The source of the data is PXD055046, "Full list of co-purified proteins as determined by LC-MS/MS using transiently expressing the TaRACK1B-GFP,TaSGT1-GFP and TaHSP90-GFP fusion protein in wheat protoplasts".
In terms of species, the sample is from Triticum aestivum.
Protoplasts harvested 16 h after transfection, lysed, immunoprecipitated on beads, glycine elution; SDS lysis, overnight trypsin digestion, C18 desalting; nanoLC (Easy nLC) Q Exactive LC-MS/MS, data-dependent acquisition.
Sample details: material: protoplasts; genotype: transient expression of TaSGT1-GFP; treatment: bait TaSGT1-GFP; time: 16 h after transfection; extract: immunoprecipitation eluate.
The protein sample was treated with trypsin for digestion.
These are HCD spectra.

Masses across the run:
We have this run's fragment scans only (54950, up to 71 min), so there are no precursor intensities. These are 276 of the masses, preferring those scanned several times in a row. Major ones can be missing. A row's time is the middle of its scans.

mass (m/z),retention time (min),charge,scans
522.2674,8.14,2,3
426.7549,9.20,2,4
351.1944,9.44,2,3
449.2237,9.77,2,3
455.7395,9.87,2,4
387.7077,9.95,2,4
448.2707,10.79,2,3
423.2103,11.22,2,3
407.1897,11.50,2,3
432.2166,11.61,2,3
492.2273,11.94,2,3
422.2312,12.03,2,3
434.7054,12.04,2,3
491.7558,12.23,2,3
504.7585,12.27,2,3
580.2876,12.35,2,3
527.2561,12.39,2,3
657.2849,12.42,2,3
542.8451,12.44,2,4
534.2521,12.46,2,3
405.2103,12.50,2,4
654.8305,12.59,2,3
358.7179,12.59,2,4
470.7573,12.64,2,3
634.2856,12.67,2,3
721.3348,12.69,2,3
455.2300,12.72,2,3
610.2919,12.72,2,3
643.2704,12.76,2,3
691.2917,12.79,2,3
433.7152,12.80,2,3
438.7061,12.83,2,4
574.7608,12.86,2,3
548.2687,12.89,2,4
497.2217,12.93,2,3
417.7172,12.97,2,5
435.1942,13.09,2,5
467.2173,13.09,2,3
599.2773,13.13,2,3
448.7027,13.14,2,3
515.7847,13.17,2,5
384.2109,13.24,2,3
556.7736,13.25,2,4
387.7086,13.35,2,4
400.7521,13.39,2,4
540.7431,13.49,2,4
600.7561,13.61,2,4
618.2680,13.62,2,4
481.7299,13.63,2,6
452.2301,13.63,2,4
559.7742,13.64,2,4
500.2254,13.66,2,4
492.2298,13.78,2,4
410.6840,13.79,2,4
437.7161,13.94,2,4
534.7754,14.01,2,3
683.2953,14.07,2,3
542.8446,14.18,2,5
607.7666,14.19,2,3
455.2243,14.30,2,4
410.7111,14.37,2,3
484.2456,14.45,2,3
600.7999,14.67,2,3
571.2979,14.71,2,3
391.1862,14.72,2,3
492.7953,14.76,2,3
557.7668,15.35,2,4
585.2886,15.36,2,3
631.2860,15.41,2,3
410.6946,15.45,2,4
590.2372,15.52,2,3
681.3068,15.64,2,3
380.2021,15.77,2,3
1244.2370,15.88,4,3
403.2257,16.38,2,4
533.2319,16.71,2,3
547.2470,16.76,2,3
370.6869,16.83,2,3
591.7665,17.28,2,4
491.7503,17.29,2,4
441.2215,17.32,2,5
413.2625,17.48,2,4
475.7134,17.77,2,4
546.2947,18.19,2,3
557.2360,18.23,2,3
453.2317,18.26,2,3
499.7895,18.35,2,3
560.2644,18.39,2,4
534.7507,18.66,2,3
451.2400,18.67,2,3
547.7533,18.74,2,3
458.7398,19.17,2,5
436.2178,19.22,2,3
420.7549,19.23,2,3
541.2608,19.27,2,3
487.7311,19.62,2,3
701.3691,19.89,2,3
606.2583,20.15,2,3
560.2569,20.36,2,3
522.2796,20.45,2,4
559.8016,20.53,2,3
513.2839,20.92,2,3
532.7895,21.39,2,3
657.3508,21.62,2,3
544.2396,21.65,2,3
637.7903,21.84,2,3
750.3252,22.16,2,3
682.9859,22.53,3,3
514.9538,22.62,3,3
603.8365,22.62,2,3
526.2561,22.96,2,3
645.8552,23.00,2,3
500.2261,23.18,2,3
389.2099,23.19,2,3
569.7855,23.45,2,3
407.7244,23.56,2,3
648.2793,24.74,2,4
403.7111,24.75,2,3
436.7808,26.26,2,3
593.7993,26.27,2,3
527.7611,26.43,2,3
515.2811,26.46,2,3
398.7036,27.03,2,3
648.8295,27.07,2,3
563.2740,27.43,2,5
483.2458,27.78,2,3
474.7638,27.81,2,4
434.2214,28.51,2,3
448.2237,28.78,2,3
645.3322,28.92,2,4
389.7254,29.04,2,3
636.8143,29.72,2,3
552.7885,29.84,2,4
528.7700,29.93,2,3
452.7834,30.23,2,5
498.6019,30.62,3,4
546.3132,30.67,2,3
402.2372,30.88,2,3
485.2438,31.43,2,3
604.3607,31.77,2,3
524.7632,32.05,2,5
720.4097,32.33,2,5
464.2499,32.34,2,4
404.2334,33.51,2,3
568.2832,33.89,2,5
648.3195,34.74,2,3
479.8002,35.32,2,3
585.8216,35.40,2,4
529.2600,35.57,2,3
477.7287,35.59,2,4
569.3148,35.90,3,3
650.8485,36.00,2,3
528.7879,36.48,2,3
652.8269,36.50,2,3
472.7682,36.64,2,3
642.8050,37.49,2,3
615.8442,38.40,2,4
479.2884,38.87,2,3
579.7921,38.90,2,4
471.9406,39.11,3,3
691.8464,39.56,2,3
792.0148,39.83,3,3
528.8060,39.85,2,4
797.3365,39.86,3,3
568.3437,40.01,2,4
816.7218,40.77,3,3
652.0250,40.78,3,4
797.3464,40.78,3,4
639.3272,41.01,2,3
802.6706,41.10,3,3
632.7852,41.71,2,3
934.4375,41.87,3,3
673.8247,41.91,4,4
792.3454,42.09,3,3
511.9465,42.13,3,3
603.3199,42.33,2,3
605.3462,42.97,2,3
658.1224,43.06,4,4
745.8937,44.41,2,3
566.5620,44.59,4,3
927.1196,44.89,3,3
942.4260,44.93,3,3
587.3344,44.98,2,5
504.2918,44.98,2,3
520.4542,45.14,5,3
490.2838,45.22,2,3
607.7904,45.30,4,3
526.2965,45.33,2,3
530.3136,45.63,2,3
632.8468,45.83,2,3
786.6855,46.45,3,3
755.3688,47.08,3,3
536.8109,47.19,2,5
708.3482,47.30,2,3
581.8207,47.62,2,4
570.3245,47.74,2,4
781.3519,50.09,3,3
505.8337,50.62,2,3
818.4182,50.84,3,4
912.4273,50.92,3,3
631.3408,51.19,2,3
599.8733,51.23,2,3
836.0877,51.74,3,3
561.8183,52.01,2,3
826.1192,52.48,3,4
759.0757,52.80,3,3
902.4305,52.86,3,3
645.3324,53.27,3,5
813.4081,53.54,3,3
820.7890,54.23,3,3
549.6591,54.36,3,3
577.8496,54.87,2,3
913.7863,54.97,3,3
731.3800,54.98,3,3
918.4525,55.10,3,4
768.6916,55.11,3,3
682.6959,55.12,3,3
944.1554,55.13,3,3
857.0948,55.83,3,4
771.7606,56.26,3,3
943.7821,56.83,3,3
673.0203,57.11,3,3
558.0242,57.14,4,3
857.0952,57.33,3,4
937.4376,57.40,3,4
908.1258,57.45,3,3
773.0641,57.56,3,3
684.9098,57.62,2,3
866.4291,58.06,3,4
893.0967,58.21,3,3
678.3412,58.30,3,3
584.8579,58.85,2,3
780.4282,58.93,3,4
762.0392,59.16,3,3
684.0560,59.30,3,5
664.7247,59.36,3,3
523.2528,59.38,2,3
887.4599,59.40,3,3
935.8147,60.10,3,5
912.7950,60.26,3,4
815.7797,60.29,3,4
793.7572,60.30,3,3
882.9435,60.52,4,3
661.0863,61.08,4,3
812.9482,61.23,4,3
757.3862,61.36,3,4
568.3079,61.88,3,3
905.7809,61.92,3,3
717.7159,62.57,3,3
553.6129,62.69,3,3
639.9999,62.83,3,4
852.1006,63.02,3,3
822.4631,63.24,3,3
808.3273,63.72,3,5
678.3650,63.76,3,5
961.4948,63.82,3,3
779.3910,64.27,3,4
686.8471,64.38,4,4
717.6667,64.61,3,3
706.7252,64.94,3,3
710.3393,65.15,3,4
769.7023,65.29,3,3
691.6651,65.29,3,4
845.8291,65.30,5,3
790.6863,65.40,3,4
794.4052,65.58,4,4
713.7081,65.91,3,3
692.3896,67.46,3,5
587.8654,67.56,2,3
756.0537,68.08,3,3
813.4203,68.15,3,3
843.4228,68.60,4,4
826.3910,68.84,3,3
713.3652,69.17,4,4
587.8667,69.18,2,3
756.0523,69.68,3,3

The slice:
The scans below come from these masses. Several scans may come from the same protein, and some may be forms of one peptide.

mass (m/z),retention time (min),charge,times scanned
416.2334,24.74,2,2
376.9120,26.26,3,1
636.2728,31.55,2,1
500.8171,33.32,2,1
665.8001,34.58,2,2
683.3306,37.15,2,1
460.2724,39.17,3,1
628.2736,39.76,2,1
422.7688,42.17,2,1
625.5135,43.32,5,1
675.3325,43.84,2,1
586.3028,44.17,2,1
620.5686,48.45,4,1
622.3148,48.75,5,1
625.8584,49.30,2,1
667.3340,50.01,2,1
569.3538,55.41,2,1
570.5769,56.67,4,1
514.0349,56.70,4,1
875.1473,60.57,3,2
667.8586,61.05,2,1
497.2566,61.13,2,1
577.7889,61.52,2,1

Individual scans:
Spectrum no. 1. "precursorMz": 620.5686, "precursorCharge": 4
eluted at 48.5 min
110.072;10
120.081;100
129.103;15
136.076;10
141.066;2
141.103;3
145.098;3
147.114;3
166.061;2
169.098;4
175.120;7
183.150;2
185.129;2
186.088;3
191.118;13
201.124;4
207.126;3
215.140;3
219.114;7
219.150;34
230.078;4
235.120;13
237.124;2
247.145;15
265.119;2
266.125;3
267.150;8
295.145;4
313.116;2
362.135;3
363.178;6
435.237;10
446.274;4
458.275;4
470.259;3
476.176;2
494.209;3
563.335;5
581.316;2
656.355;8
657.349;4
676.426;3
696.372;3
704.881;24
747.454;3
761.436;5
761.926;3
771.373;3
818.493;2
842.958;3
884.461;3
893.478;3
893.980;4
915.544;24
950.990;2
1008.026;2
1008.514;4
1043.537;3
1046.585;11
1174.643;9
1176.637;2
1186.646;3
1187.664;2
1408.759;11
Putative peptide: VFFANDTYLPHQMPAALKPYR (99%)
Source protein: Lipoxygenase (CFC21_067570, A0A9R1KNS5)
Ions assigned:
| m/z | ion |
|---|---|
| 120.081 | immonium F |
| 219.150 | a2 |
| 915.544 | y8 |
| 704.881 | y12^2 |
| 247.145 | b2 |
| 191.118 | int FA-28 |
| 235.120 | int PH |
| 1408.759 | y12 |
| 1046.585 | y9 |
| 435.237 | y3 |
| 136.076 | immonium Y |
| 110.072 | immonium H |
| 1174.643 | y10 |
| 656.355 | y11^2 |
| 267.150 | int FF-28 |
| 175.120 | y1 |
| 219.114 | int FA |
| 363.178 | int PHQ |
| 563.335 | y4 |
| 169.098 | int PA |
| 230.078 | int ND |
| 893.980 | y15^2 iso1 |
| 458.275 | y8^2 |
| 295.145 | int FF |
| 186.088 | int AN |
| 266.125 | int HQ |
| 893.478 | y15^2 |
| 747.454 | y6 |
| 842.958 | y14^2 |
| 141.103 | int PA-28 |
| 470.259 | y12^3 |
| 696.372 | y12-17^2 |
| 207.126 | int PH-28 |
| 1043.537 | y18^2 |
| 265.119 | int TY |
| 1008.026 | y17^2 |
| 950.990 | y16^2 |
| 818.493 | y7 |
| 237.124 | int TY-28 |
| 185.129 | int AL |

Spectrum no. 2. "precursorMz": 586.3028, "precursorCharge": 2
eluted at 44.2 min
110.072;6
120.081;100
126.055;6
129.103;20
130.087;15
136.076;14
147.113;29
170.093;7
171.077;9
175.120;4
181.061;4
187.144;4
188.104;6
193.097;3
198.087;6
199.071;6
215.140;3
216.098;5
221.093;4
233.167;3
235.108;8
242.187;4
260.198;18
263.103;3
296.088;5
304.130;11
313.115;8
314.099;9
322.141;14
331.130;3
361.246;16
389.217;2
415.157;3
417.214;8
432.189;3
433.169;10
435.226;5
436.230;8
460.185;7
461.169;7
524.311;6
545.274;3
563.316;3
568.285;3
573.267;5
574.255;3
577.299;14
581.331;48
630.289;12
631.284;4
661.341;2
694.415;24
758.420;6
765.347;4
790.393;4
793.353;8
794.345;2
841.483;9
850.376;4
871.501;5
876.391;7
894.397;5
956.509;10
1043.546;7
Putative peptide: QSDFLGYTLK (99%)
Source protein: Lipoxygenase (CFC21_067570, A0A9R1KNS5)
Ions assigned:
| m/z | ion |
|---|---|
| 120.081 | immonium F |
| 581.331 | y5 |
| 147.113 | y1 |
| 694.415 | y6 |
| 129.103 | y1-18 |
| 260.198 | y2 |
| 361.246 | y3 |
| 130.087 | y1-17 |
| 322.141 | int GYT |
| 577.299 | parent-18^2 |
| 136.076 | immonium Y |
| 630.289 | b6-18 |
| 304.130 | int GYT-18 |
| 956.509 | y8 |
| 314.099 | b3-17 |
| 841.483 | y7 |
| 793.353 | b7-18 |
| 235.108 | int DF-28 |
| 313.115 | b3-18 |
| 460.185 | b4-18 |
| 461.169 | b4-17 |
| 1043.546 | y9 |
| 188.104 | a2 |
| 524.311 | y4 |
| 198.087 | b2-18 |
| 199.071 | b2-17 |
| 894.397 | b8-18 |
| 573.267 | b5-18 |
| 435.226 | int LGYT |
| 216.098 | b2 |
| 221.093 | int GY |
| 187.144 | int TL-28 |
| 242.187 | y2-18 |
| 263.103 | int DF |
| 193.097 | int GY-28 |
| 563.316 | y5-18 |
| 215.140 | int TL |
| 574.255 | b5-17 |
| 331.130 | b3 |
| 794.345 | b7-17 |

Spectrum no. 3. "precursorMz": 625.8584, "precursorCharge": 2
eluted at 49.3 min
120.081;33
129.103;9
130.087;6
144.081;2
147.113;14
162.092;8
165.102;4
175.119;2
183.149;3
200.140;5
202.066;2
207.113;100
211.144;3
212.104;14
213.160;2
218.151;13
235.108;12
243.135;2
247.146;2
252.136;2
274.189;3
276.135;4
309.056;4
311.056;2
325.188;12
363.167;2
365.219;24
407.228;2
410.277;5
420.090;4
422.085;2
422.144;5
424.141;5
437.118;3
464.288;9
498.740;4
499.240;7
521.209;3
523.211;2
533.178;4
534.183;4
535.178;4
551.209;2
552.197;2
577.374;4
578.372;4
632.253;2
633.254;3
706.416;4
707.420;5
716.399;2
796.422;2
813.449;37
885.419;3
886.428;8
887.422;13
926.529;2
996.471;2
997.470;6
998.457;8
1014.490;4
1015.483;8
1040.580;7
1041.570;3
Putative peptide: LPNIPALEEVR (99%)
Source protein: Lipoxygenase (CFC21_067570, A0A9R1KNS5)
Ions assigned:
| m/z | ion |
|---|---|
| 813.449 | y7 |
| 325.188 | b3 |
| 1040.580 | y9 |
| 211.144 | b2 |
| 183.149 | a2 |
| 274.189 | y2 |
| 407.228 | y7^2 |
| 926.529 | y8 |
| 175.119 | y1 |
| 716.399 | y6 |
| 796.422 | y7-17 |

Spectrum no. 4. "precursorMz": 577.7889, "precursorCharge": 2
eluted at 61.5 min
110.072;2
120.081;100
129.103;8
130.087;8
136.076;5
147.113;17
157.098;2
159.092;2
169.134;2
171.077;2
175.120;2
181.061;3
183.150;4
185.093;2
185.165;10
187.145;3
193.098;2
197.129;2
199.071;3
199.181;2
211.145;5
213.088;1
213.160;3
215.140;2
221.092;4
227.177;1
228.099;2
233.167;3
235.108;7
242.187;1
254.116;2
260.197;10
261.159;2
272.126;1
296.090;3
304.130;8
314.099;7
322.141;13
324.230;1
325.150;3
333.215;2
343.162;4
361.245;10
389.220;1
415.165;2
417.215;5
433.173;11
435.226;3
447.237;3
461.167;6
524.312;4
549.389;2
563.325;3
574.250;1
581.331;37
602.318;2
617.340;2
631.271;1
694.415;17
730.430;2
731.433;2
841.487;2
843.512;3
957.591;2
Relative to scan 2, the neutral mass is about 17.03 Da lighter. The peaks in common include scan 2's y1, y2, y3, y4, y5, y6 and y7. Moved by the same mass: scan 2's b2 to 199.071, b3 to 314.099.
Putative peptide: (pyro)-QSDFLGYTLK (99%)
Source protein: Lipoxygenase (CFC21_067570, A0A9R1KNS5)
Ions assigned:
| m/z | ion |
|---|---|
| 120.081 | immonium F |
| 581.331 | y5 |
| 694.415 | y6 |
| 147.113 | y1 |
| 322.141 | int GYT |
| 433.173 | a4 |
| 361.245 | y3 |
| 260.197 | y2 |
| 129.103 | y1-18 |
| 130.087 | y1-17 |
| 304.130 | int GYT-18 |
| 314.099 | b3 |
| 461.167 | b4 |
| 136.076 | immonium Y |
| 524.312 | y4 |
| 221.092 | int GY |
| 563.325 | y5-18 |
| 181.061 | b2-18 |
| 187.145 | int TL-28 |
| 296.090 | b3-18 |
| 199.071 | b2 |
| 435.226 | int LGYT |
| 193.098 | int GY-28 |
| 215.140 | int TL |
| 841.487 | y7 |
| 171.077 | a2 |
| 574.250 | b5 |
| 242.187 | y2-18 |
| 631.271 | b6 |
Likely also present: VPLILGIWGGK, charge 2, m/z 576.86; its peaks: b2 197.129, y3 261.159, y4 447.237, y6 617.340, y7 730.430, y8 843.512

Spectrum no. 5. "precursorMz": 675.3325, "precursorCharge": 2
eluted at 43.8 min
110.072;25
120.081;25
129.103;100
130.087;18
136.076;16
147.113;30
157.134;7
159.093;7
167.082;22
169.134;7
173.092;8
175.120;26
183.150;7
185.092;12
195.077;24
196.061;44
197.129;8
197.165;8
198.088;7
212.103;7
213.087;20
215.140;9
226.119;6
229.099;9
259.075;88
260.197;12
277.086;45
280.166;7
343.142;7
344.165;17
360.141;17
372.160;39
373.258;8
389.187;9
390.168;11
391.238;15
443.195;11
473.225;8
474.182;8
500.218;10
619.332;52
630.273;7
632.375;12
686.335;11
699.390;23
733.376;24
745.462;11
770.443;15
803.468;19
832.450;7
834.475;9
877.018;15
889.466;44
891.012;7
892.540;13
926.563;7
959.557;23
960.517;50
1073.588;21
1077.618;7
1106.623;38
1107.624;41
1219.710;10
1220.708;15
Putative peptide: EM(ox)LAGVNPMMIK (99%)
Source protein: Lipoxygenase (CFC21_067570, A0A9R1KNS5)
Ions assigned:
| m/z | ion |
|---|---|
| 129.103 | y1-18 |
| 259.075 | b2-18 |
| 619.332 | y5 |
| 277.086 | b2 |
| 889.466 | y8 |
| 372.160 | b3-18 |
| 147.113 | y1 |
| 733.376 | y6 |
| 1073.588 | y10 |
| 213.087 | b2-64 |
| 130.087 | y1-17 |
| 360.141 | int PMM |
| 391.238 | y3 |
| 260.197 | y2 |
| 390.168 | b3 |
| 443.195 | b4-18 |
| 500.218 | b5-18 |
| 389.187 | int M(ox)LAG |
| 474.182 | int NPMM |
| 473.225 | int PMMI |
| 832.450 | y7 |
| 343.142 | int NPM |
Likely also present: KLFGVTTLDVVR, charge 2, m/z 674.40; its peaks: y1 175.120, y3 373.258, y7 803.468, y9 959.557, y10 1106.623, y11 1219.710

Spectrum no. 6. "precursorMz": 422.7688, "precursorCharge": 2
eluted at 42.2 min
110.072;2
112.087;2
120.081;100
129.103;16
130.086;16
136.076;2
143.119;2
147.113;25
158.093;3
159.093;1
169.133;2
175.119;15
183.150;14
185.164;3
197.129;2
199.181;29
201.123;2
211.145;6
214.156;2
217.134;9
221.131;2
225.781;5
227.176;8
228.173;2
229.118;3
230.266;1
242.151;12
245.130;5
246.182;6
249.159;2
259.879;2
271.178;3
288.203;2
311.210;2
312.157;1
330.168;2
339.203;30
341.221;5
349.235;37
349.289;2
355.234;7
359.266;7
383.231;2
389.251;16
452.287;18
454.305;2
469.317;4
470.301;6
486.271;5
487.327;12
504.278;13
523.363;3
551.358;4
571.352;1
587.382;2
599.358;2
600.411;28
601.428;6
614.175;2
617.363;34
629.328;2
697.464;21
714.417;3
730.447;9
Putative peptide: FPLQLVK (99%)
Source protein: Lipoxygenase (CFC21_067570, A0A9R1KNS5)
Ions assigned:
| m/z | ion |
|---|---|
| 120.081 | immonium F |
| 349.235 | y6^2 |
| 339.203 | int PLQ |
| 600.411 | y5 |
| 147.113 | y1 |
| 697.464 | y6 |
| 452.287 | int PLQL |
| 130.086 | y1-17 |
| 129.103 | y1-18 |
| 183.150 | int PL-28 |
| 242.151 | int LQ |
| 487.327 | y4 |
| 217.134 | a2 |
| 359.266 | y3 |
| 355.234 | int LQL |
| 211.145 | int PL |
| 470.301 | y4-17 |
| 246.182 | y2 |
| 486.271 | b4 |
| 245.130 | b2 |
| 341.221 | int QLV |
| 469.317 | y4-18 |
| 551.358 | int PLQLV |
| 599.358 | b5 |
| 454.305 | int LQLV |
| 228.173 | y2-18 |
| 214.156 | int LQ-28 |

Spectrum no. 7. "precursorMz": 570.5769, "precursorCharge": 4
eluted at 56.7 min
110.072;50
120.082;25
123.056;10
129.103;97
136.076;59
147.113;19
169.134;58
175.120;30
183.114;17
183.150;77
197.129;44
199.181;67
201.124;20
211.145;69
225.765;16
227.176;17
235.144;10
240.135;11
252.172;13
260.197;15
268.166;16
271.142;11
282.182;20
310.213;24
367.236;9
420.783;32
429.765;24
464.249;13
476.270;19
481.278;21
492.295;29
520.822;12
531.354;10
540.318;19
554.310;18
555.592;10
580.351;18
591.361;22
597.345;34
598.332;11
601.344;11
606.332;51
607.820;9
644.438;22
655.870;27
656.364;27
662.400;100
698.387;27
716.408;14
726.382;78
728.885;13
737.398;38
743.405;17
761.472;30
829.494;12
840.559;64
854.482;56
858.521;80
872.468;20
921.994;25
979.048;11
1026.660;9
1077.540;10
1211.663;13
Putative peptide: LLPLVGNVYVPRDELFGHLK (90%)
Source protein: Lipoxygenase (CFC21_067570, A0A9R1KNS5)
Ions assigned:
| m/z | ion |
|---|---|
| 129.103 | y1-18 |
| 199.181 | a2 |
| 136.076 | immonium Y |
| 606.332 | y10^2 |
| 110.072 | immonium H |
| 737.398 | y12^2 |
| 655.870 | y11^2 |
| 921.994 | y16^2 |
| 120.082 | immonium F |
| 310.213 | int PLV |
| 481.278 | int PLVGN |
| 872.468 | y15^2 |
| 201.124 | y5^3 |
| 147.113 | y1 |
| 580.351 | int PLVGNV |
| 227.176 | b2 |
| 260.197 | y2 |
| 1211.663 | y10 |
| 728.885 | y12-17^2 |
| 271.142 | int VGN |
| 601.344 | y5 |
| 367.236 | int PLVG |

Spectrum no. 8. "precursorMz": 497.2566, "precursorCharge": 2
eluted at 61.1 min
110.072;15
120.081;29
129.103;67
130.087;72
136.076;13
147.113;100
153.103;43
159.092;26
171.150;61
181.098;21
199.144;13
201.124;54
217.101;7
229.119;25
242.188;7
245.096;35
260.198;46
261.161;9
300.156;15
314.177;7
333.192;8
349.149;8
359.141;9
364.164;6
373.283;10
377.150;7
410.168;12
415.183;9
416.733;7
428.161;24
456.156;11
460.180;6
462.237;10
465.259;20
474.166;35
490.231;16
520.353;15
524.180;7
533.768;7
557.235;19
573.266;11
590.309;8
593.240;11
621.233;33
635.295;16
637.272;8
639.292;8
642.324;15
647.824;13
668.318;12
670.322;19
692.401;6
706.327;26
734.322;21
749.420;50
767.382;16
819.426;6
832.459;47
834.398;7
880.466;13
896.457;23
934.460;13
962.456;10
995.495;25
Putative peptide: PM(ox)GGDFLLK (90%); P(ox)MGGDFLLK (5%)
The site of the modification is ambiguous.
Source protein: Lipoxygenase (CFC21_067570, A0A9R1KNS5)
Ions assigned under the best match:
| m/z | ion |
|---|---|
| 147.113 | y1 |
| 130.087 | y1-17 |
| 129.103 | y1-18 |
| 749.420 | y7 |
| 832.459 | y8-64 |
| 260.198 | y2 |
| 245.096 | b2 |
| 474.166 | b5 |
| 621.233 | b6 |
| 120.081 | immonium F |
| 706.327 | a7 |
| 896.457 | y8 |
| 181.098 | b2-64 |
| 734.322 | b7 |
| 465.259 | parent-64^2 |
| 670.322 | b7-64 |
| 557.235 | b6-64 |
| 520.353 | y4 |
| 410.168 | b5-64 |
| 456.156 | b5-18 |
| 593.240 | a6 |
| 373.283 | y3 |
| 359.141 | b4 |
| 242.188 | y2-18 |
| 217.101 | a2 |
| 692.401 | y6 |

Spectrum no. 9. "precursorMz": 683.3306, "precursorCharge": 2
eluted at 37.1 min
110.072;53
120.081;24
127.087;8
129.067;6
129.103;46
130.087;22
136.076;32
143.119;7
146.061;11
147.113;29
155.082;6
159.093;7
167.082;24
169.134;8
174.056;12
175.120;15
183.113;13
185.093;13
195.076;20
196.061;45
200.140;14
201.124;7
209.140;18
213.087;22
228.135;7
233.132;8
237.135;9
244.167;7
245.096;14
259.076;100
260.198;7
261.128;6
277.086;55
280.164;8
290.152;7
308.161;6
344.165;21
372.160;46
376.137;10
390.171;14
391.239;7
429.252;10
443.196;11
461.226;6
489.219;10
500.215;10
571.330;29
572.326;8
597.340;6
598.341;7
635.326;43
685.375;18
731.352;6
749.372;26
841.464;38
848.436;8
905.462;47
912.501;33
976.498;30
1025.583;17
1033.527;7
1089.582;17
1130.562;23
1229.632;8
Against scan 5, this peptide measures about 16.00 Da heavier. The peaks in common include scan 5's b2, b3, y1, y2 and y3. Moved by the same mass: scan 5's y5 to 635.326, y6 to 749.372, y7 to 848.436, y8 to 905.462, y10 to 1089.582.
Putative peptide: EM(ox)LAGVNPM(ox)MIK (95%); EM(ox)LAGVNPMM(ox)IK (5%)
The site of the modification is ambiguous.
Source protein: Lipoxygenase (CFC21_067570, A0A9R1KNS5)
Ions assigned under the best match:
| m/z | ion |
|---|---|
| 259.076 | b2-18 |
| 277.086 | b2 |
| 905.462 | y8 |
| 129.103 | y1-18 |
| 372.160 | b3-18 |
| 635.326 | y5 |
| 841.464 | y8-64 |
| 912.501 | y9-64 |
| 976.498 | y9 |
| 147.113 | y1 |
| 571.330 | y5-64 |
| 749.372 | y6 |
| 213.087 | b2-64 |
| 130.087 | y1-17 |
| 685.375 | y6-64 |
| 1089.582 | y10 |
| 1025.583 | y10-64 |
| 390.171 | b3 |
| 443.196 | b4-18 |
| 376.137 | int PM(ox)M |
| 489.219 | int PM(ox)MI |
| 500.215 | b5-18 |
| 848.436 | y7 |
| 391.239 | y3 |
| 228.135 | int AGV |
| 260.198 | y2 |

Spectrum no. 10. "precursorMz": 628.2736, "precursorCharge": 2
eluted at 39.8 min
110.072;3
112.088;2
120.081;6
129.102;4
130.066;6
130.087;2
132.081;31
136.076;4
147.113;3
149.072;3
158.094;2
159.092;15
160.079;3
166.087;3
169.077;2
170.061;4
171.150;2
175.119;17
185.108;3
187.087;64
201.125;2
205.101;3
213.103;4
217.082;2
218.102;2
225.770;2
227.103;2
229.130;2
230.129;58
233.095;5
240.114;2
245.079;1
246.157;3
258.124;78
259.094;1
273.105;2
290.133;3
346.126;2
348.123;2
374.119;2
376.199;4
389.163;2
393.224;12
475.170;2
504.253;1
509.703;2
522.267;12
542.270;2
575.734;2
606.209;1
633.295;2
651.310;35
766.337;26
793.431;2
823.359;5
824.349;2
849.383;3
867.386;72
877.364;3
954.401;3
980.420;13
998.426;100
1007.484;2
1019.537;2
Putative peptide: AWMTDEEFAR (99%)
Source protein: Lipoxygenase (CFC21_067570, A0A9R1KNS5)
Ions assigned:
| m/z | ion |
|---|---|
| 998.426 | y8 |
| 258.124 | b2 |
| 867.386 | y7 |
| 230.129 | a2 |
| 651.310 | y5 |
| 766.337 | y6 |
| 175.119 | y1 |
| 159.092 | immonium W |
| 980.420 | y8-18 |
| 393.224 | y3 |
| 522.267 | y4 |
| 120.081 | immonium F |
| 233.095 | int MT |
| 376.199 | y3-17 |
| 246.157 | y2 |
| 205.101 | int MT-28 |
| 346.126 | int TDE |
| 475.170 | int TDEE |
| 633.295 | y5-18 |
| 374.119 | int DEE |
| 217.082 | int TD |
| 348.123 | int MTD |
| 112.088 | immonium R-17 |
| 158.094 | y1-17 |
| 240.114 | b2-18 |
| 229.130 | y2-17 |
| 389.163 | b3 |
| 504.253 | y4-18 |
| 245.079 | int DE |
| 259.094 | int EE |

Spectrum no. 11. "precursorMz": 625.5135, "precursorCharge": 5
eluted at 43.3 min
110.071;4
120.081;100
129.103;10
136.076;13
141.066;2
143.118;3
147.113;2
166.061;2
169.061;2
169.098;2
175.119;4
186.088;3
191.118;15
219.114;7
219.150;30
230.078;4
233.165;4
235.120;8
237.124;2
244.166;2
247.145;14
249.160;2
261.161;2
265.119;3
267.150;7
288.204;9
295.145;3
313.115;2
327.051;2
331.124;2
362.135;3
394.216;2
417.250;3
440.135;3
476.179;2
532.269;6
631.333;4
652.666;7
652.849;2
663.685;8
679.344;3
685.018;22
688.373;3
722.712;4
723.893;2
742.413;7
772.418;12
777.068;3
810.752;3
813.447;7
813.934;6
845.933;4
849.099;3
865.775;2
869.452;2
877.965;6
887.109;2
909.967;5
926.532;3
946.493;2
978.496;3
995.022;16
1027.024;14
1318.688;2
Against scan 1, this peptide measures about 644.29 Da heavier. Shared peaks include that scan's b2 and y1. Moved by the same mass, divided by the ion's charge: that scan's y11^2 to 978.496 (y16^2 here), y12^2 to 1027.024 (y17^2 here), y12^3 to 685.018 (y17^3 here).
Putative peptide: VFFANDTYLPHQM(ox)PAALKPYRDDELR (99%)
Source protein: Lipoxygenase (CFC21_067570, A0A9R1KNS5)
Ions assigned:
| m/z | ion |
|---|---|
| 120.081 | immonium F |
| 219.150 | a2 |
| 685.018 | y17^3 |
| 995.022 | y17-64^2 |
| 191.118 | int FA-28 |
| 1027.024 | y17^2 |
| 247.145 | b2 |
| 136.076 | immonium Y |
| 772.418 | y13^2 |
| 288.204 | y2 |
| 235.120 | int PH |
| 267.150 | int FF-28 |
| 219.114 | int FA |
| 652.666 | y16^3 |
| 877.965 | y15-64^2 |
| 532.269 | y4 |
| 813.934 | y14-64^2 |
| 909.967 | y15^2 |
| 175.119 | y1 |
| 230.078 | int ND |
| 722.712 | y18^3 |
| 845.933 | y14^2 |
| 110.071 | immonium H |
| 777.068 | y19^3 |
| 417.250 | y3 |
| 186.088 | int AN |
| 688.373 | y11^2 |
| 295.145 | int FF |
| 810.752 | y20^3 |
| 849.099 | y21^3 |
| 265.119 | int TY |
| 978.496 | y16^2 |
| 237.124 | int TY-28 |
| 946.493 | y16-64^2 |
| 887.109 | y22^3 |
| 313.115 | int NDT-18 |
| 169.098 | int PA |
| 394.216 | b3 |
| 331.124 | int NDT |
| 723.893 | y12^2 |
| 652.849 | y10^2 |

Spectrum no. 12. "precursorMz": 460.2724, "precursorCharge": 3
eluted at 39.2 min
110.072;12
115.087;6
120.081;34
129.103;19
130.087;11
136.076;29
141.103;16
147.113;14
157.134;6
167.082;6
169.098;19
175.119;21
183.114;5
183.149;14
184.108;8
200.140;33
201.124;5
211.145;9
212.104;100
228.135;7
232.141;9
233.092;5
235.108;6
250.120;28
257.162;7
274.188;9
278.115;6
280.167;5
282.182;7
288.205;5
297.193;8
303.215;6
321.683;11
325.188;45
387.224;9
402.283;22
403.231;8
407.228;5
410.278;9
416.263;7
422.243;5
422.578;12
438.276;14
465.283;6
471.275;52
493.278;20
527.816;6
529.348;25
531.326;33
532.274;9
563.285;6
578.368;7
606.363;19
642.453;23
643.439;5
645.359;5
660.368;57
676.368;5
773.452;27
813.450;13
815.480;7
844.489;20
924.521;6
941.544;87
Relative to scan 3, the neutral mass is about 128.09 Da heavier. Shared peaks include scan 3's b2 and b3. Shifted by that mass, divided by the ion's charge: that scan's y1 to 303.215 (y2 here), y2 to 402.283 (y3 here), y6 to 844.489 (y7 here), y7 to 941.544 (y8 here), y7^2 to 471.275 (y8^2 here).
Putative peptide: LPNIPALEEVRK (99%)
Source protein: Lipoxygenase (CFC21_067570, A0A9R1KNS5)
Ions assigned:
| m/z | ion |
|---|---|
| 212.104 | int PN |
| 941.544 | y8 |
| 660.368 | y5 |
| 471.275 | y8^2 |
| 325.188 | b3 |
| 531.326 | y4 |
| 200.140 | int NI-28 |
| 773.452 | y6 |
| 402.283 | y3 |
| 493.278 | int PNIPA |
| 844.489 | y7 |
| 129.103 | y1-18 |
| 169.098 | int PA |
| 606.363 | b6 |
| 141.103 | int PA-28 |
| 183.149 | a2 |
| 438.276 | b4 |
| 147.113 | y1 |
| 422.578 | y11^3 |
| 130.087 | y1-17 |
| 321.683 | y5-18^2 |
| 211.145 | b2 |
| 410.278 | a4 |
| 297.193 | a3 |
| 184.108 | int PN-28 |
| 282.182 | int IPA |
| 257.162 | y4-18^2 |
| 578.368 | a6 |
| 228.135 | int NI |
| 527.816 | y9^2 |
| 303.215 | y2 |
| 924.521 | y8-17 |
| 422.243 | int PNIP |

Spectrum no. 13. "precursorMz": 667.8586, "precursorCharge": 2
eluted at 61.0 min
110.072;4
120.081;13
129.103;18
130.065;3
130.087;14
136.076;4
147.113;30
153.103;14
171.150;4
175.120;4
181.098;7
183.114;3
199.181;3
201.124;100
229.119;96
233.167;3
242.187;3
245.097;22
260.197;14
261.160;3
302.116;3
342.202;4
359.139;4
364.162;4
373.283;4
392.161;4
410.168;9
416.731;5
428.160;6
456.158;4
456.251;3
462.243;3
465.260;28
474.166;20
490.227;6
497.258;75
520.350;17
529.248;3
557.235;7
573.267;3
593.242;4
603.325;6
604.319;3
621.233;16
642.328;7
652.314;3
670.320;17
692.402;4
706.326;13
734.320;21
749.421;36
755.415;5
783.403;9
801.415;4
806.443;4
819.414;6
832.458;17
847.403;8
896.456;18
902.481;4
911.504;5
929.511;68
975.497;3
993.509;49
Compared with scan 8, this peptide measures about 341.20 Da heavier. Shared peaks include that scan's y1, y2, y3, y4, y6, y7 and y8.
Putative peptide: DLIPM(ox)GGDFLLK (90%)
Source protein: Lipoxygenase (CFC21_067570, A0A9R1KNS5)
Ions assigned:
| m/z | ion |
|---|---|
| 201.124 | a2 |
| 229.119 | b2 |
| 497.258 | y9^2 |
| 929.511 | y9-64 |
| 993.509 | y9 |
| 749.421 | y7 |
| 147.113 | y1 |
| 465.260 | y9-64^2 |
| 245.097 | int PM(ox) |
| 474.166 | int PM(ox)GGD |
| 896.456 | y8 |
| 129.103 | y1-18 |
| 520.350 | y4 |
| 832.458 | y8-64 |
| 621.233 | int PM(ox)GGDF |
| 130.087 | y1-17 |
| 260.197 | y2 |
| 120.081 | immonium F |
| 342.202 | b3 |
| 692.402 | y6 |
| 373.283 | y3 |
| 359.139 | int PM(ox)GG |
| 302.116 | int PM(ox)G |
| 975.497 | y9-18 |
| 261.160 | int FL |
| 233.167 | int FL-28 |
| 242.187 | y2-18 |

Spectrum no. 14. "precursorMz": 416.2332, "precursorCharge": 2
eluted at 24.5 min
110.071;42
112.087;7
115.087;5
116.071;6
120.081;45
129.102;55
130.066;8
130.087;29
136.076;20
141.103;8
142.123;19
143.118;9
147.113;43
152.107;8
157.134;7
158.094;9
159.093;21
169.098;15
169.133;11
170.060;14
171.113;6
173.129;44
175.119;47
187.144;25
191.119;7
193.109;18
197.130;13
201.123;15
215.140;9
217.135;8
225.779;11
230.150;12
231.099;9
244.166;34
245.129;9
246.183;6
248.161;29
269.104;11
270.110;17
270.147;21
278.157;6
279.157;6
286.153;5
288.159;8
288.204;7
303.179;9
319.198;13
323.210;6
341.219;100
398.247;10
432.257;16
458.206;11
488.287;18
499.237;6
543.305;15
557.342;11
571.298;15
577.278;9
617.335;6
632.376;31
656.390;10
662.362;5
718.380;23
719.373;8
Putative peptide: LTEFPPK (95%)
Source protein: Lipoxygenase (CFC21_067570, A0A9R1KNS5)
Ions assigned:
| m/z | ion |
|---|---|
| 341.219 | y3 |
| 129.102 | y1-18 |
| 120.081 | immonium F |
| 147.113 | y1 |
| 244.166 | y2 |
| 130.087 | y1-17 |
| 187.144 | a2 |
| 718.380 | y6 |
| 488.287 | y4 |
| 197.130 | b2-18 |
| 215.140 | b2 |
| 323.210 | y3-18 |
| 617.335 | y5 |

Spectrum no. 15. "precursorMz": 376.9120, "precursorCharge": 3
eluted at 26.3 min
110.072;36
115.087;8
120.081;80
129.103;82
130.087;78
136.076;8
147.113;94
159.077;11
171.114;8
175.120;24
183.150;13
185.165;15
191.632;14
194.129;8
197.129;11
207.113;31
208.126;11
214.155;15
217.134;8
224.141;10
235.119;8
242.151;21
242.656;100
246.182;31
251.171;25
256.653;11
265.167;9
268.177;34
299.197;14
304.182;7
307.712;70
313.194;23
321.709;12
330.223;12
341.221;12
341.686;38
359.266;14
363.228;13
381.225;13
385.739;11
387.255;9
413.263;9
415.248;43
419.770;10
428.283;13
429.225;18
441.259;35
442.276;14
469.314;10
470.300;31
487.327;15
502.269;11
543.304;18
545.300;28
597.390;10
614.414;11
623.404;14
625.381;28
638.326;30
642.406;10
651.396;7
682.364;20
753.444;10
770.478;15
Relative to scan 6, the neutral mass is about 284.19 Da heavier. Recurring here: scan 6's y1, y2, y3 and y4. Moved by the same mass: that scan's b4 to 770.478 (b6 here).
Putative peptide: KRFPLQLVK (99%)
Source protein: Lipoxygenase (CFC21_067570, A0A9R1KNS5)
Ions assigned:
| m/z | ion |
|---|---|
| 147.113 | y1 |
| 129.103 | y1-18 |
| 120.081 | immonium F |
| 130.087 | y1-17 |
| 415.248 | b3-17 |
| 268.177 | b2-17 |
| 470.300 | y4-17 |
| 246.182 | y2 |
| 625.381 | b5-17 |
| 313.194 | b5-17^2 |
| 770.478 | b6 |
| 487.327 | y4 |
| 442.276 | b7^2 |
| 359.266 | y3 |
| 341.221 | int QLV |
| 321.709 | b5^2 |
| 385.739 | b6^2 |
| 256.653 | b4-17^2 |
| 614.414 | a5 |
| 208.126 | b3-17^2 |
| 753.444 | b6-17 |
| 642.406 | b5 |
| 469.314 | y4-18 |
| 265.167 | b4^2 |

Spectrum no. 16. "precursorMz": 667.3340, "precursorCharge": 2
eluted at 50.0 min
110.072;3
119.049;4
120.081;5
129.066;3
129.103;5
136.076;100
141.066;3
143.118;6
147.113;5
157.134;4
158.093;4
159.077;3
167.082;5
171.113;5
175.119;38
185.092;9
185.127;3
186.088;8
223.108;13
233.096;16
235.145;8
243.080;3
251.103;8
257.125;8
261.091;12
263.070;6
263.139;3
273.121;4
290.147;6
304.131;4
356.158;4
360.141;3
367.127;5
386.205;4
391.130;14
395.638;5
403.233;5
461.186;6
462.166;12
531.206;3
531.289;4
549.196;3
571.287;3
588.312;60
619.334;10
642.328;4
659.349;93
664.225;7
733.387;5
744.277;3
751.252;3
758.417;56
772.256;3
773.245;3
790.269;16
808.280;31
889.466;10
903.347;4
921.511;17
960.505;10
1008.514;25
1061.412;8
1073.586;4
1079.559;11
Compared with scan 5, the neutral mass is about 16.00 Da lighter. Recurring here: scan 5's y1, y5, y8 and y10. Moved by the same mass: that scan's b2 to 261.091.
Putative peptide: EMLAGVNPMMIK (90%)
Source protein: Lipoxygenase (CFC21_067570, A0A9R1KNS5)
Ions assigned:
| m/z | ion |
|---|---|
| 233.096 | a2 |
| 261.091 | b2 |
| 889.466 | y8 |
| 619.334 | y5 |
| 960.505 | y9 |
| 129.103 | y1-18 |
| 147.113 | y1 |
| 1073.586 | y10 |
| 243.080 | b2-18 |

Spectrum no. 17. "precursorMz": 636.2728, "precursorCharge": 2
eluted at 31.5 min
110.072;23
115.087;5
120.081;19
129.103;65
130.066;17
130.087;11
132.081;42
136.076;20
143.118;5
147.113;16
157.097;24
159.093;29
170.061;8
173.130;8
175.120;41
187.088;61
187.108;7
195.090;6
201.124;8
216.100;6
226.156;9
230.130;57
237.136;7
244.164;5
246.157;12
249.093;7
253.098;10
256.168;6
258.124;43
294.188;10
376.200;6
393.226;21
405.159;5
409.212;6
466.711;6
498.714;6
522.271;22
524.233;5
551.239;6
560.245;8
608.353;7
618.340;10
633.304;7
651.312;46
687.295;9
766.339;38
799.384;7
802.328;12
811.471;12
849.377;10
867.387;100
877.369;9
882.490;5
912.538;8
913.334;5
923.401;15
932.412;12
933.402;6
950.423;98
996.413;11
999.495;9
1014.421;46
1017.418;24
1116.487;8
Compared with scan 10, this peptide measures about 16.00 Da heavier. Shared peaks include that scan's b2, y1, y2, y3, y4, y5, y6 and y7. Shifted by that mass: that scan's b3 to 405.159, y8 to 1014.421.
Putative peptide: AWM(ox)TDEEFAR (99%)
Source protein: Lipoxygenase (CFC21_067570, A0A9R1KNS5)
Ions assigned:
| m/z | ion |
|---|---|
| 867.387 | y7 |
| 950.423 | y8-64 |
| 230.130 | a2 |
| 651.312 | y5 |
| 1014.421 | y8 |
| 258.124 | b2 |
| 175.120 | y1 |
| 766.339 | y6 |
| 159.093 | immonium W |
| 522.271 | y4 |
| 393.226 | y3 |
| 120.081 | immonium F |
| 246.157 | y2 |
| 996.413 | y8-18 |
| 849.377 | y7-18 |
| 249.093 | int M(ox)T |
| 633.304 | y5-18 |
| 498.714 | y8-18^2 |
| 376.200 | y3-17 |
| 405.159 | b3 |
Likely also present: GVVSQDYDDFK, charge 2, m/z 636.79; its peaks: y1 147.113, b2 157.097, b3 256.168, y3 409.212, y4 524.233, y6 802.328, y8 1017.418, y9 1116.487

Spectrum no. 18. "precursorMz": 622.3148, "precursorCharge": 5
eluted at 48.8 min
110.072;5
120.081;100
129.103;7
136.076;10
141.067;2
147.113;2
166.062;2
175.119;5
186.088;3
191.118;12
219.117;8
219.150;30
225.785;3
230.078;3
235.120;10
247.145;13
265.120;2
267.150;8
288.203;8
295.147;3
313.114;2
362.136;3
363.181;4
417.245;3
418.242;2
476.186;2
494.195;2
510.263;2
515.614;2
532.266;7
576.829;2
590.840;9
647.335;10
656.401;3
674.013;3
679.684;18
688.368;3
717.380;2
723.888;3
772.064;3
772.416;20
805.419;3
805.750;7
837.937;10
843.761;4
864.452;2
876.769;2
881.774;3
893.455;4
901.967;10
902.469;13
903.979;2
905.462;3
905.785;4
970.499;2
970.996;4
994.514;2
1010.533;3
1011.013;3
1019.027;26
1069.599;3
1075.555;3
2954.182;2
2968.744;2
Against scan 11, the neutral mass is about 15.99 Da lighter. Shared peaks include scan 11's b2, y1, y2, y3, y4, y11^2, y12^2 and y13^2. Moved by the same mass, divided by the ion's charge: that scan's y14^2 to 837.937, y15^2 to 901.967, y16^2 to 970.499, y16^3 to 647.335, y17^2 to 1019.027.
Putative peptide: VFFANDTYLPHQMPAALKPYRDDELR (99%)
Source protein: Lipoxygenase (CFC21_067570, A0A9R1KNS5)
Ions assigned:
| m/z | ion |
|---|---|
| 120.081 | immonium F |
| 219.150 | a2 |
| 1019.027 | y17^2 |
| 772.416 | y13^2 |
| 679.684 | y17^3 |
| 247.145 | b2 |
| 902.469 | y15^2 iso1 |
| 837.937 | y14^2 |
| 901.967 | y15^2 |
| 647.335 | y16^3 |
| 136.076 | immonium Y |
| 235.120 | int PH |
| 288.203 | y2 |
| 267.150 | int FF-28 |
| 805.750 | y20^3 iso1 |
| 532.266 | y4 |
| 175.119 | y1 |
| 110.072 | immonium H |
| 893.455 | y15-17^2 |
| 970.996 | y16^2 iso1 |
| 843.761 | y21^3 |
| 363.181 | int PHQ |
| 230.078 | int ND |
| 905.462 | y23^3 |
| 723.888 | y12^2 |
| 1075.555 | y18^2 |
| 688.368 | y11^2 |
| 186.088 | int AN |
| 881.774 | y22^3 |
| 295.147 | int FF |
| 417.245 | y3 |
| 805.419 | y20^3 |
| 265.120 | int TY |
| 970.499 | y16^2 |
| 717.380 | y18^3 |

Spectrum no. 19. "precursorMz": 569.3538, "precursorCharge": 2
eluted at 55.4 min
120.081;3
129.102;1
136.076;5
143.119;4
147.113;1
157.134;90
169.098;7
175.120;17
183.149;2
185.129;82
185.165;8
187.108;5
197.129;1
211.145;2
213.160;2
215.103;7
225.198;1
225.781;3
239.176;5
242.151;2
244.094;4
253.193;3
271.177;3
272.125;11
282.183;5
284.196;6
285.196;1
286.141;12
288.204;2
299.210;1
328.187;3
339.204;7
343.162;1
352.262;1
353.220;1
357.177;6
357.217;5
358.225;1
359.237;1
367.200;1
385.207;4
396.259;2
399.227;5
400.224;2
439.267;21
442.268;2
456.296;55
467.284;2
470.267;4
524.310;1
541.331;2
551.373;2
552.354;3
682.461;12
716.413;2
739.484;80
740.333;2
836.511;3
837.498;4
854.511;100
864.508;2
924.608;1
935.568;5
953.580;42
Putative peptide: ALVDGIIPAIR (99%)
Source protein: Lipoxygenase (CFC21_067570, A0A9R1KNS5)
Ions assigned:
| m/z | ion |
|---|---|
| 854.511 | y8 |
| 157.134 | a2 |
| 185.129 | b2 |
| 739.484 | y7 |
| 456.296 | y4 |
| 953.580 | y9 |
| 439.267 | y4-17 |
| 175.120 | y1 |
| 682.461 | y6 |
| 286.141 | int DGI |
| 272.125 | int VDG |
| 185.165 | int LV-28 |
| 215.103 | int VD |
| 169.098 | int PA |
| 284.196 | b3 |
| 187.108 | int VD-28 |
| 399.227 | b4 |
| 282.183 | int IPA |
| 935.568 | y9-18 |
| 385.207 | int LVDG |
| 328.187 | int LVD |
| 271.177 | y2-17 |
| 552.354 | y5-17 |
| 836.511 | y8-18 |
| 211.145 | int IP |
| 288.204 | y2 |
| 213.160 | int LV |
| 183.149 | int IP-28 |
| 359.237 | y3 |
| 285.196 | y5^2 |

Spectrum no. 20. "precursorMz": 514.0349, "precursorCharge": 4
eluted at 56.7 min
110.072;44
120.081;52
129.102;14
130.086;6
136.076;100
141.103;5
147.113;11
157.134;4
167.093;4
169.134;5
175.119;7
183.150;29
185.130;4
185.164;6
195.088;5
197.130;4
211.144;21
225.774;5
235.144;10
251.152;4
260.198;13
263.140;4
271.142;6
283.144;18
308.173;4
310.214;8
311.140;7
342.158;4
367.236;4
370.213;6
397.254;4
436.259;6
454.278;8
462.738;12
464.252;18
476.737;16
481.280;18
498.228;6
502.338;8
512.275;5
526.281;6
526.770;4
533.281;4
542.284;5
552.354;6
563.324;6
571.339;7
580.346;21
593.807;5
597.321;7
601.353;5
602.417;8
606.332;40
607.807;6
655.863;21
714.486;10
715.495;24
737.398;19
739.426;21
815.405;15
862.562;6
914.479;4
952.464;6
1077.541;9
Relative to scan 7, this peptide measures about 226.17 Da lighter. The peaks in common include scan 7's y1, y2, y5, y10^2, y11^2 and y12^2.
Putative peptide: PLVGNVYVPRDELFGHLK (99%)
Source protein: Lipoxygenase (CFC21_067570, A0A9R1KNS5)
Ions assigned:
| m/z | ion |
|---|---|
| 136.076 | immonium Y |
| 120.081 | immonium F |
| 110.072 | immonium H |
| 606.332 | y10^2 |
| 183.150 | a2 |
| 580.346 | b6 |
| 211.144 | b2 |
| 655.863 | y11^2 |
| 737.398 | y12^2 |
| 464.252 | b5-17 |
| 481.280 | b5 |
| 129.102 | y1-18 |
| 260.198 | y2 |
| 147.113 | y1 |
| 235.144 | int VY-28 |
| 454.278 | y4 |
| 310.214 | b3 |
| 597.321 | b11-17^2 |
| 130.086 | y1-17 |
| 563.324 | b6-17 |
| 498.228 | int PRDE |
| 552.354 | a6 |
| 271.142 | int VGN |
| 195.088 | int GH |
| 601.353 | y5 |
| 169.134 | int VP-28 |
| 367.236 | b4 |
| 167.093 | int GH-28 |
| 308.173 | int GHL |
| 397.254 | y3 |
| 263.140 | int VY |
| 197.130 | int VP |
| 342.158 | int FGH |
| 251.152 | int HL |

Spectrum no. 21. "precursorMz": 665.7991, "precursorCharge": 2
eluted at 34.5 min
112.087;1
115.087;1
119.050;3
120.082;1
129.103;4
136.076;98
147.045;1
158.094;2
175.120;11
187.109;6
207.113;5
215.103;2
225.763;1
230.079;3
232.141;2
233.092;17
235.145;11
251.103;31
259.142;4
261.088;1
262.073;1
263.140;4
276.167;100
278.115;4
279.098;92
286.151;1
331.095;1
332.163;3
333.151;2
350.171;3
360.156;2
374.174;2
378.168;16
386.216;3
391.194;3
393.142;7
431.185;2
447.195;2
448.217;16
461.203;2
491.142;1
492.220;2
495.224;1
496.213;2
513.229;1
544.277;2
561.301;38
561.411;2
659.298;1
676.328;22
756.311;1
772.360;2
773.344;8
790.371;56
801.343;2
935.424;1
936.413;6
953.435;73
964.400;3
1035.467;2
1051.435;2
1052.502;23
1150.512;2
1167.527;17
Putative peptide: YDVYNDLGDTR (99%)
Source protein: Lipoxygenase (CFC21_067570, A0A9R1KNS5)
Ions assigned:
| m/z | ion |
|---|---|
| 276.167 | y2 |
| 136.076 | immonium Y |
| 279.098 | b2 |
| 953.435 | y8 |
| 790.371 | y7 |
| 561.301 | y5 |
| 251.103 | a2 |
| 1052.502 | y9 |
| 676.328 | y6 |
| 1167.527 | y10 |
| 378.168 | b3 |
| 448.217 | y4 |
| 175.120 | y1 |
| 235.145 | int VY-28 |
| 773.344 | y7-17 |
| 393.142 | int YND |
| 187.109 | int DV-28 |
| 936.413 | y8-17 |
| 278.115 | int YN |
| 263.140 | int VY |
| 259.142 | y2-17 |
| 391.194 | y3 |
| 350.171 | a3 |
| 230.079 | int ND |
| 1150.512 | y10-17 |
| 1035.467 | y9-17 |
| 215.103 | int DV |
| 431.185 | y4-17 |
| 544.277 | y5-17 |
| 158.094 | y1-17 |
| 772.360 | y7-18 |
| 360.156 | b3-18 |
| 261.088 | b2-18 |
| 112.087 | immonium R-17 |
| 659.298 | y6-17 |
| 935.424 | y8-18 |

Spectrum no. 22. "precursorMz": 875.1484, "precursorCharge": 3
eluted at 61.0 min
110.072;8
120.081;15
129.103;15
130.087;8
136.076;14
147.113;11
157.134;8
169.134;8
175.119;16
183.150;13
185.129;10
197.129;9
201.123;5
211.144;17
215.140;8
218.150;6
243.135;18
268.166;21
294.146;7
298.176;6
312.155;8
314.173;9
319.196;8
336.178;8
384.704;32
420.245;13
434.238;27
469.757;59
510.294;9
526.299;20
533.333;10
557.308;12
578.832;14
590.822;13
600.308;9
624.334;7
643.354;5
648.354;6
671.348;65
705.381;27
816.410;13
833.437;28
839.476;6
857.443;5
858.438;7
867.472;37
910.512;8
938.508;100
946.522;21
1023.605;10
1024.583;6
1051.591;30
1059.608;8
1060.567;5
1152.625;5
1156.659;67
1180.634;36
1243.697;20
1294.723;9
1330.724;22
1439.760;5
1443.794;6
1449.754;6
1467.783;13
Putative peptide: RGDGTLAPVAIELSSPLIQGDLTTAK (99%)
Source protein: Lipoxygenase (CFC21_067570, A0A9R1KNS5)
Ions assigned:
| m/z | ion |
|---|---|
| 938.508 | b10 |
| 1156.659 | y11 |
| 671.348 | b7 |
| 469.757 | b10^2 |
| 867.472 | b9 |
| 1180.634 | b12 |
| 384.704 | b8^2 |
| 1051.591 | b11 |
| 833.437 | y8 |
| 705.381 | y7 |
| 434.238 | b9^2 |
| 1330.724 | y13 |
| 946.522 | y9 |
| 268.166 | int APV |
| 526.299 | b11^2 |
| 1243.697 | y12 |
| 243.135 | int IE |
| 211.144 | int PL |
| 129.103 | y1-18 |
| 578.832 | y11^2 |
| 420.245 | y4 |
| 1467.783 | b15 |
| 590.822 | b12^2 |
| 816.410 | y8-17 |
| 183.150 | int PL-28 |
| 147.113 | y1 |
| 533.333 | y5 |
| 185.129 | int LA |
| 197.129 | int PV |
| 510.294 | int PVAIE |
| 600.308 | b6 |
| 314.173 | int AIE |
| 215.140 | int TL |
| 910.512 | a10 |
| 169.134 | int PV-28 |
| 1059.608 | y10 |
| 157.134 | int LA-28 |
| 130.087 | y1-17 |
| 319.196 | y3 |
| 336.178 | b7^2 |
| 624.334 | int PLIQGD |
| 218.150 | y2 |
| 839.476 | a9 |
| 648.354 | y6 |
| 298.176 | int SPL |
| 643.354 | a7 |
| 201.123 | y2-17 |

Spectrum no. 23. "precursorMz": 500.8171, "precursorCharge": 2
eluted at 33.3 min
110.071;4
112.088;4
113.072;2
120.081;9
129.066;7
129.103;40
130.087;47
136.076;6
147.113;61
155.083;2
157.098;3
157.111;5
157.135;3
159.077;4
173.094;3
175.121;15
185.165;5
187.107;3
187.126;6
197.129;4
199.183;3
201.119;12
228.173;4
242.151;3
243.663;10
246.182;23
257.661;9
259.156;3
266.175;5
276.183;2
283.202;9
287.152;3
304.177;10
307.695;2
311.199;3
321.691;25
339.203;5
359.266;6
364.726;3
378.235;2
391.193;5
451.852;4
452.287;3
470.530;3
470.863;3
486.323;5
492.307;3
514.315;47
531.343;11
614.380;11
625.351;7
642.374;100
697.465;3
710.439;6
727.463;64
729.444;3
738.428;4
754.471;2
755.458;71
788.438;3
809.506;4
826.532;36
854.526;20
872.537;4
Compared with scan 15, this peptide measures about 128.09 Da lighter. The peaks in common include scan 15's y1, y2 and y3. Shifted by that mass, divided by the ion's charge: that scan's b5 to 514.315 (b4 here), b5^2 to 257.661 (b4^2 here), b6 to 642.374 (b5 here), b6^2 to 321.691 (b5^2 here), b7^2 to 378.235 (b6^2 here).
Putative peptide: RFPLQLVK (99%)
Source protein: Lipoxygenase (CFC21_067570, A0A9R1KNS5)
Ions assigned:
| m/z | ion |
|---|---|
| 642.374 | b5 |
| 755.458 | b6 |
| 727.463 | a6 |
| 147.113 | y1 |
| 130.087 | y1-17 |
| 514.315 | b4 |
| 129.103 | y1-18 |
| 826.532 | a7 |
| 321.691 | b5^2 |
| 246.182 | y2 |
| 854.526 | b7 |
| 614.380 | a5 |
| 304.177 | b2 |
| 257.661 | b4^2 |
| 120.081 | immonium F |
| 625.351 | b5-17 |
| 359.266 | y3 |
| 486.323 | a4 |
| 339.203 | int PLQ |
| 738.428 | b6-17 |
| 112.088 | immonium R-17 |
| 228.173 | y2-18 |
| 242.151 | int LQ |
| 697.465 | y6 |
| 287.152 | b2-17 |
| 452.287 | int PLQL |
| 492.307 | parent-17^2 |
| 378.235 | b6^2 |
| 276.183 | a2 |

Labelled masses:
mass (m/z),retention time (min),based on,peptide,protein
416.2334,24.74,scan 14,LTEFPPK,Lipoxygenase (A0A9R1KNS5)
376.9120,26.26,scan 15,KRFPLQLVK,Lipoxygenase (A0A9R1KNS5)
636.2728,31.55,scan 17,AWM(ox)TDEEFAR,Lipoxygenase (A0A9R1KNS5)
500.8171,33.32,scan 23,RFPLQLVK,Lipoxygenase (A0A9R1KNS5)
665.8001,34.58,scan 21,YDVYNDLGDTR,Lipoxygenase (A0A9R1KNS5)
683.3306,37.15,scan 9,EM(ox)LAGVNPM(ox)MIK (site uncertain),Lipoxygenase (A0A9R1KNS5)
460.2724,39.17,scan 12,LPNIPALEEVRK,Lipoxygenase (A0A9R1KNS5)
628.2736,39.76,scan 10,AWMTDEEFAR,Lipoxygenase (A0A9R1KNS5)
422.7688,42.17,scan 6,FPLQLVK,Lipoxygenase (A0A9R1KNS5)
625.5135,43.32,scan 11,VFFANDTYLPHQM(ox)PAALKPYRDDELR,Lipoxygenase (A0A9R1KNS5)
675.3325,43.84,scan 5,EM(ox)LAGVNPMMIK,Lipoxygenase (A0A9R1KNS5)
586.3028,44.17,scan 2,QSDFLGYTLK,Lipoxygenase (A0A9R1KNS5)
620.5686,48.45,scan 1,VFFANDTYLPHQMPAALKPYR,Lipoxygenase (A0A9R1KNS5)
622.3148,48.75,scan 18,VFFANDTYLPHQMPAALKPYRDDELR,Lipoxygenase (A0A9R1KNS5)
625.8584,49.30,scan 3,LPNIPALEEVR,Lipoxygenase (A0A9R1KNS5)
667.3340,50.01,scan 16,EMLAGVNPMMIK,Lipoxygenase (A0A9R1KNS5)
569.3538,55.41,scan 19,ALVDGIIPAIR,Lipoxygenase (A0A9R1KNS5)
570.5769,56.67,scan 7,LLPLVGNVYVPRDELFGHLK,Lipoxygenase (A0A9R1KNS5)
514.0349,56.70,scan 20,PLVGNVYVPRDELFGHLK,Lipoxygenase (A0A9R1KNS5)
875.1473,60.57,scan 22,RGDGTLAPVAIELSSPLIQGDLTTAK,Lipoxygenase (A0A9R1KNS5)
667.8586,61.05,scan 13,DLIPM(ox)GGDFLLK,Lipoxygenase (A0A9R1KNS5)
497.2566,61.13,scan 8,PM(ox)GGDFLLK (site uncertain),Lipoxygenase (A0A9R1KNS5)
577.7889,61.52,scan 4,(pyro)-QSDFLGYTLK,Lipoxygenase (A0A9R1KNS5)

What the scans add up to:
- Scans 1, 2, 3, 4, 5, 6, 7, 8, 9, 10, 11, 12, 13, 14, 15, 16, 17, 18, 19, 20, 21, 22 and 23: 18 peptides of Lipoxygenase (CFC21_067570, A0A9R1KNS5). These scans cover residues 160-185, 205-215, 247-287, 313-344, 357-378, 380-386 and 458-483 of its 864 residues.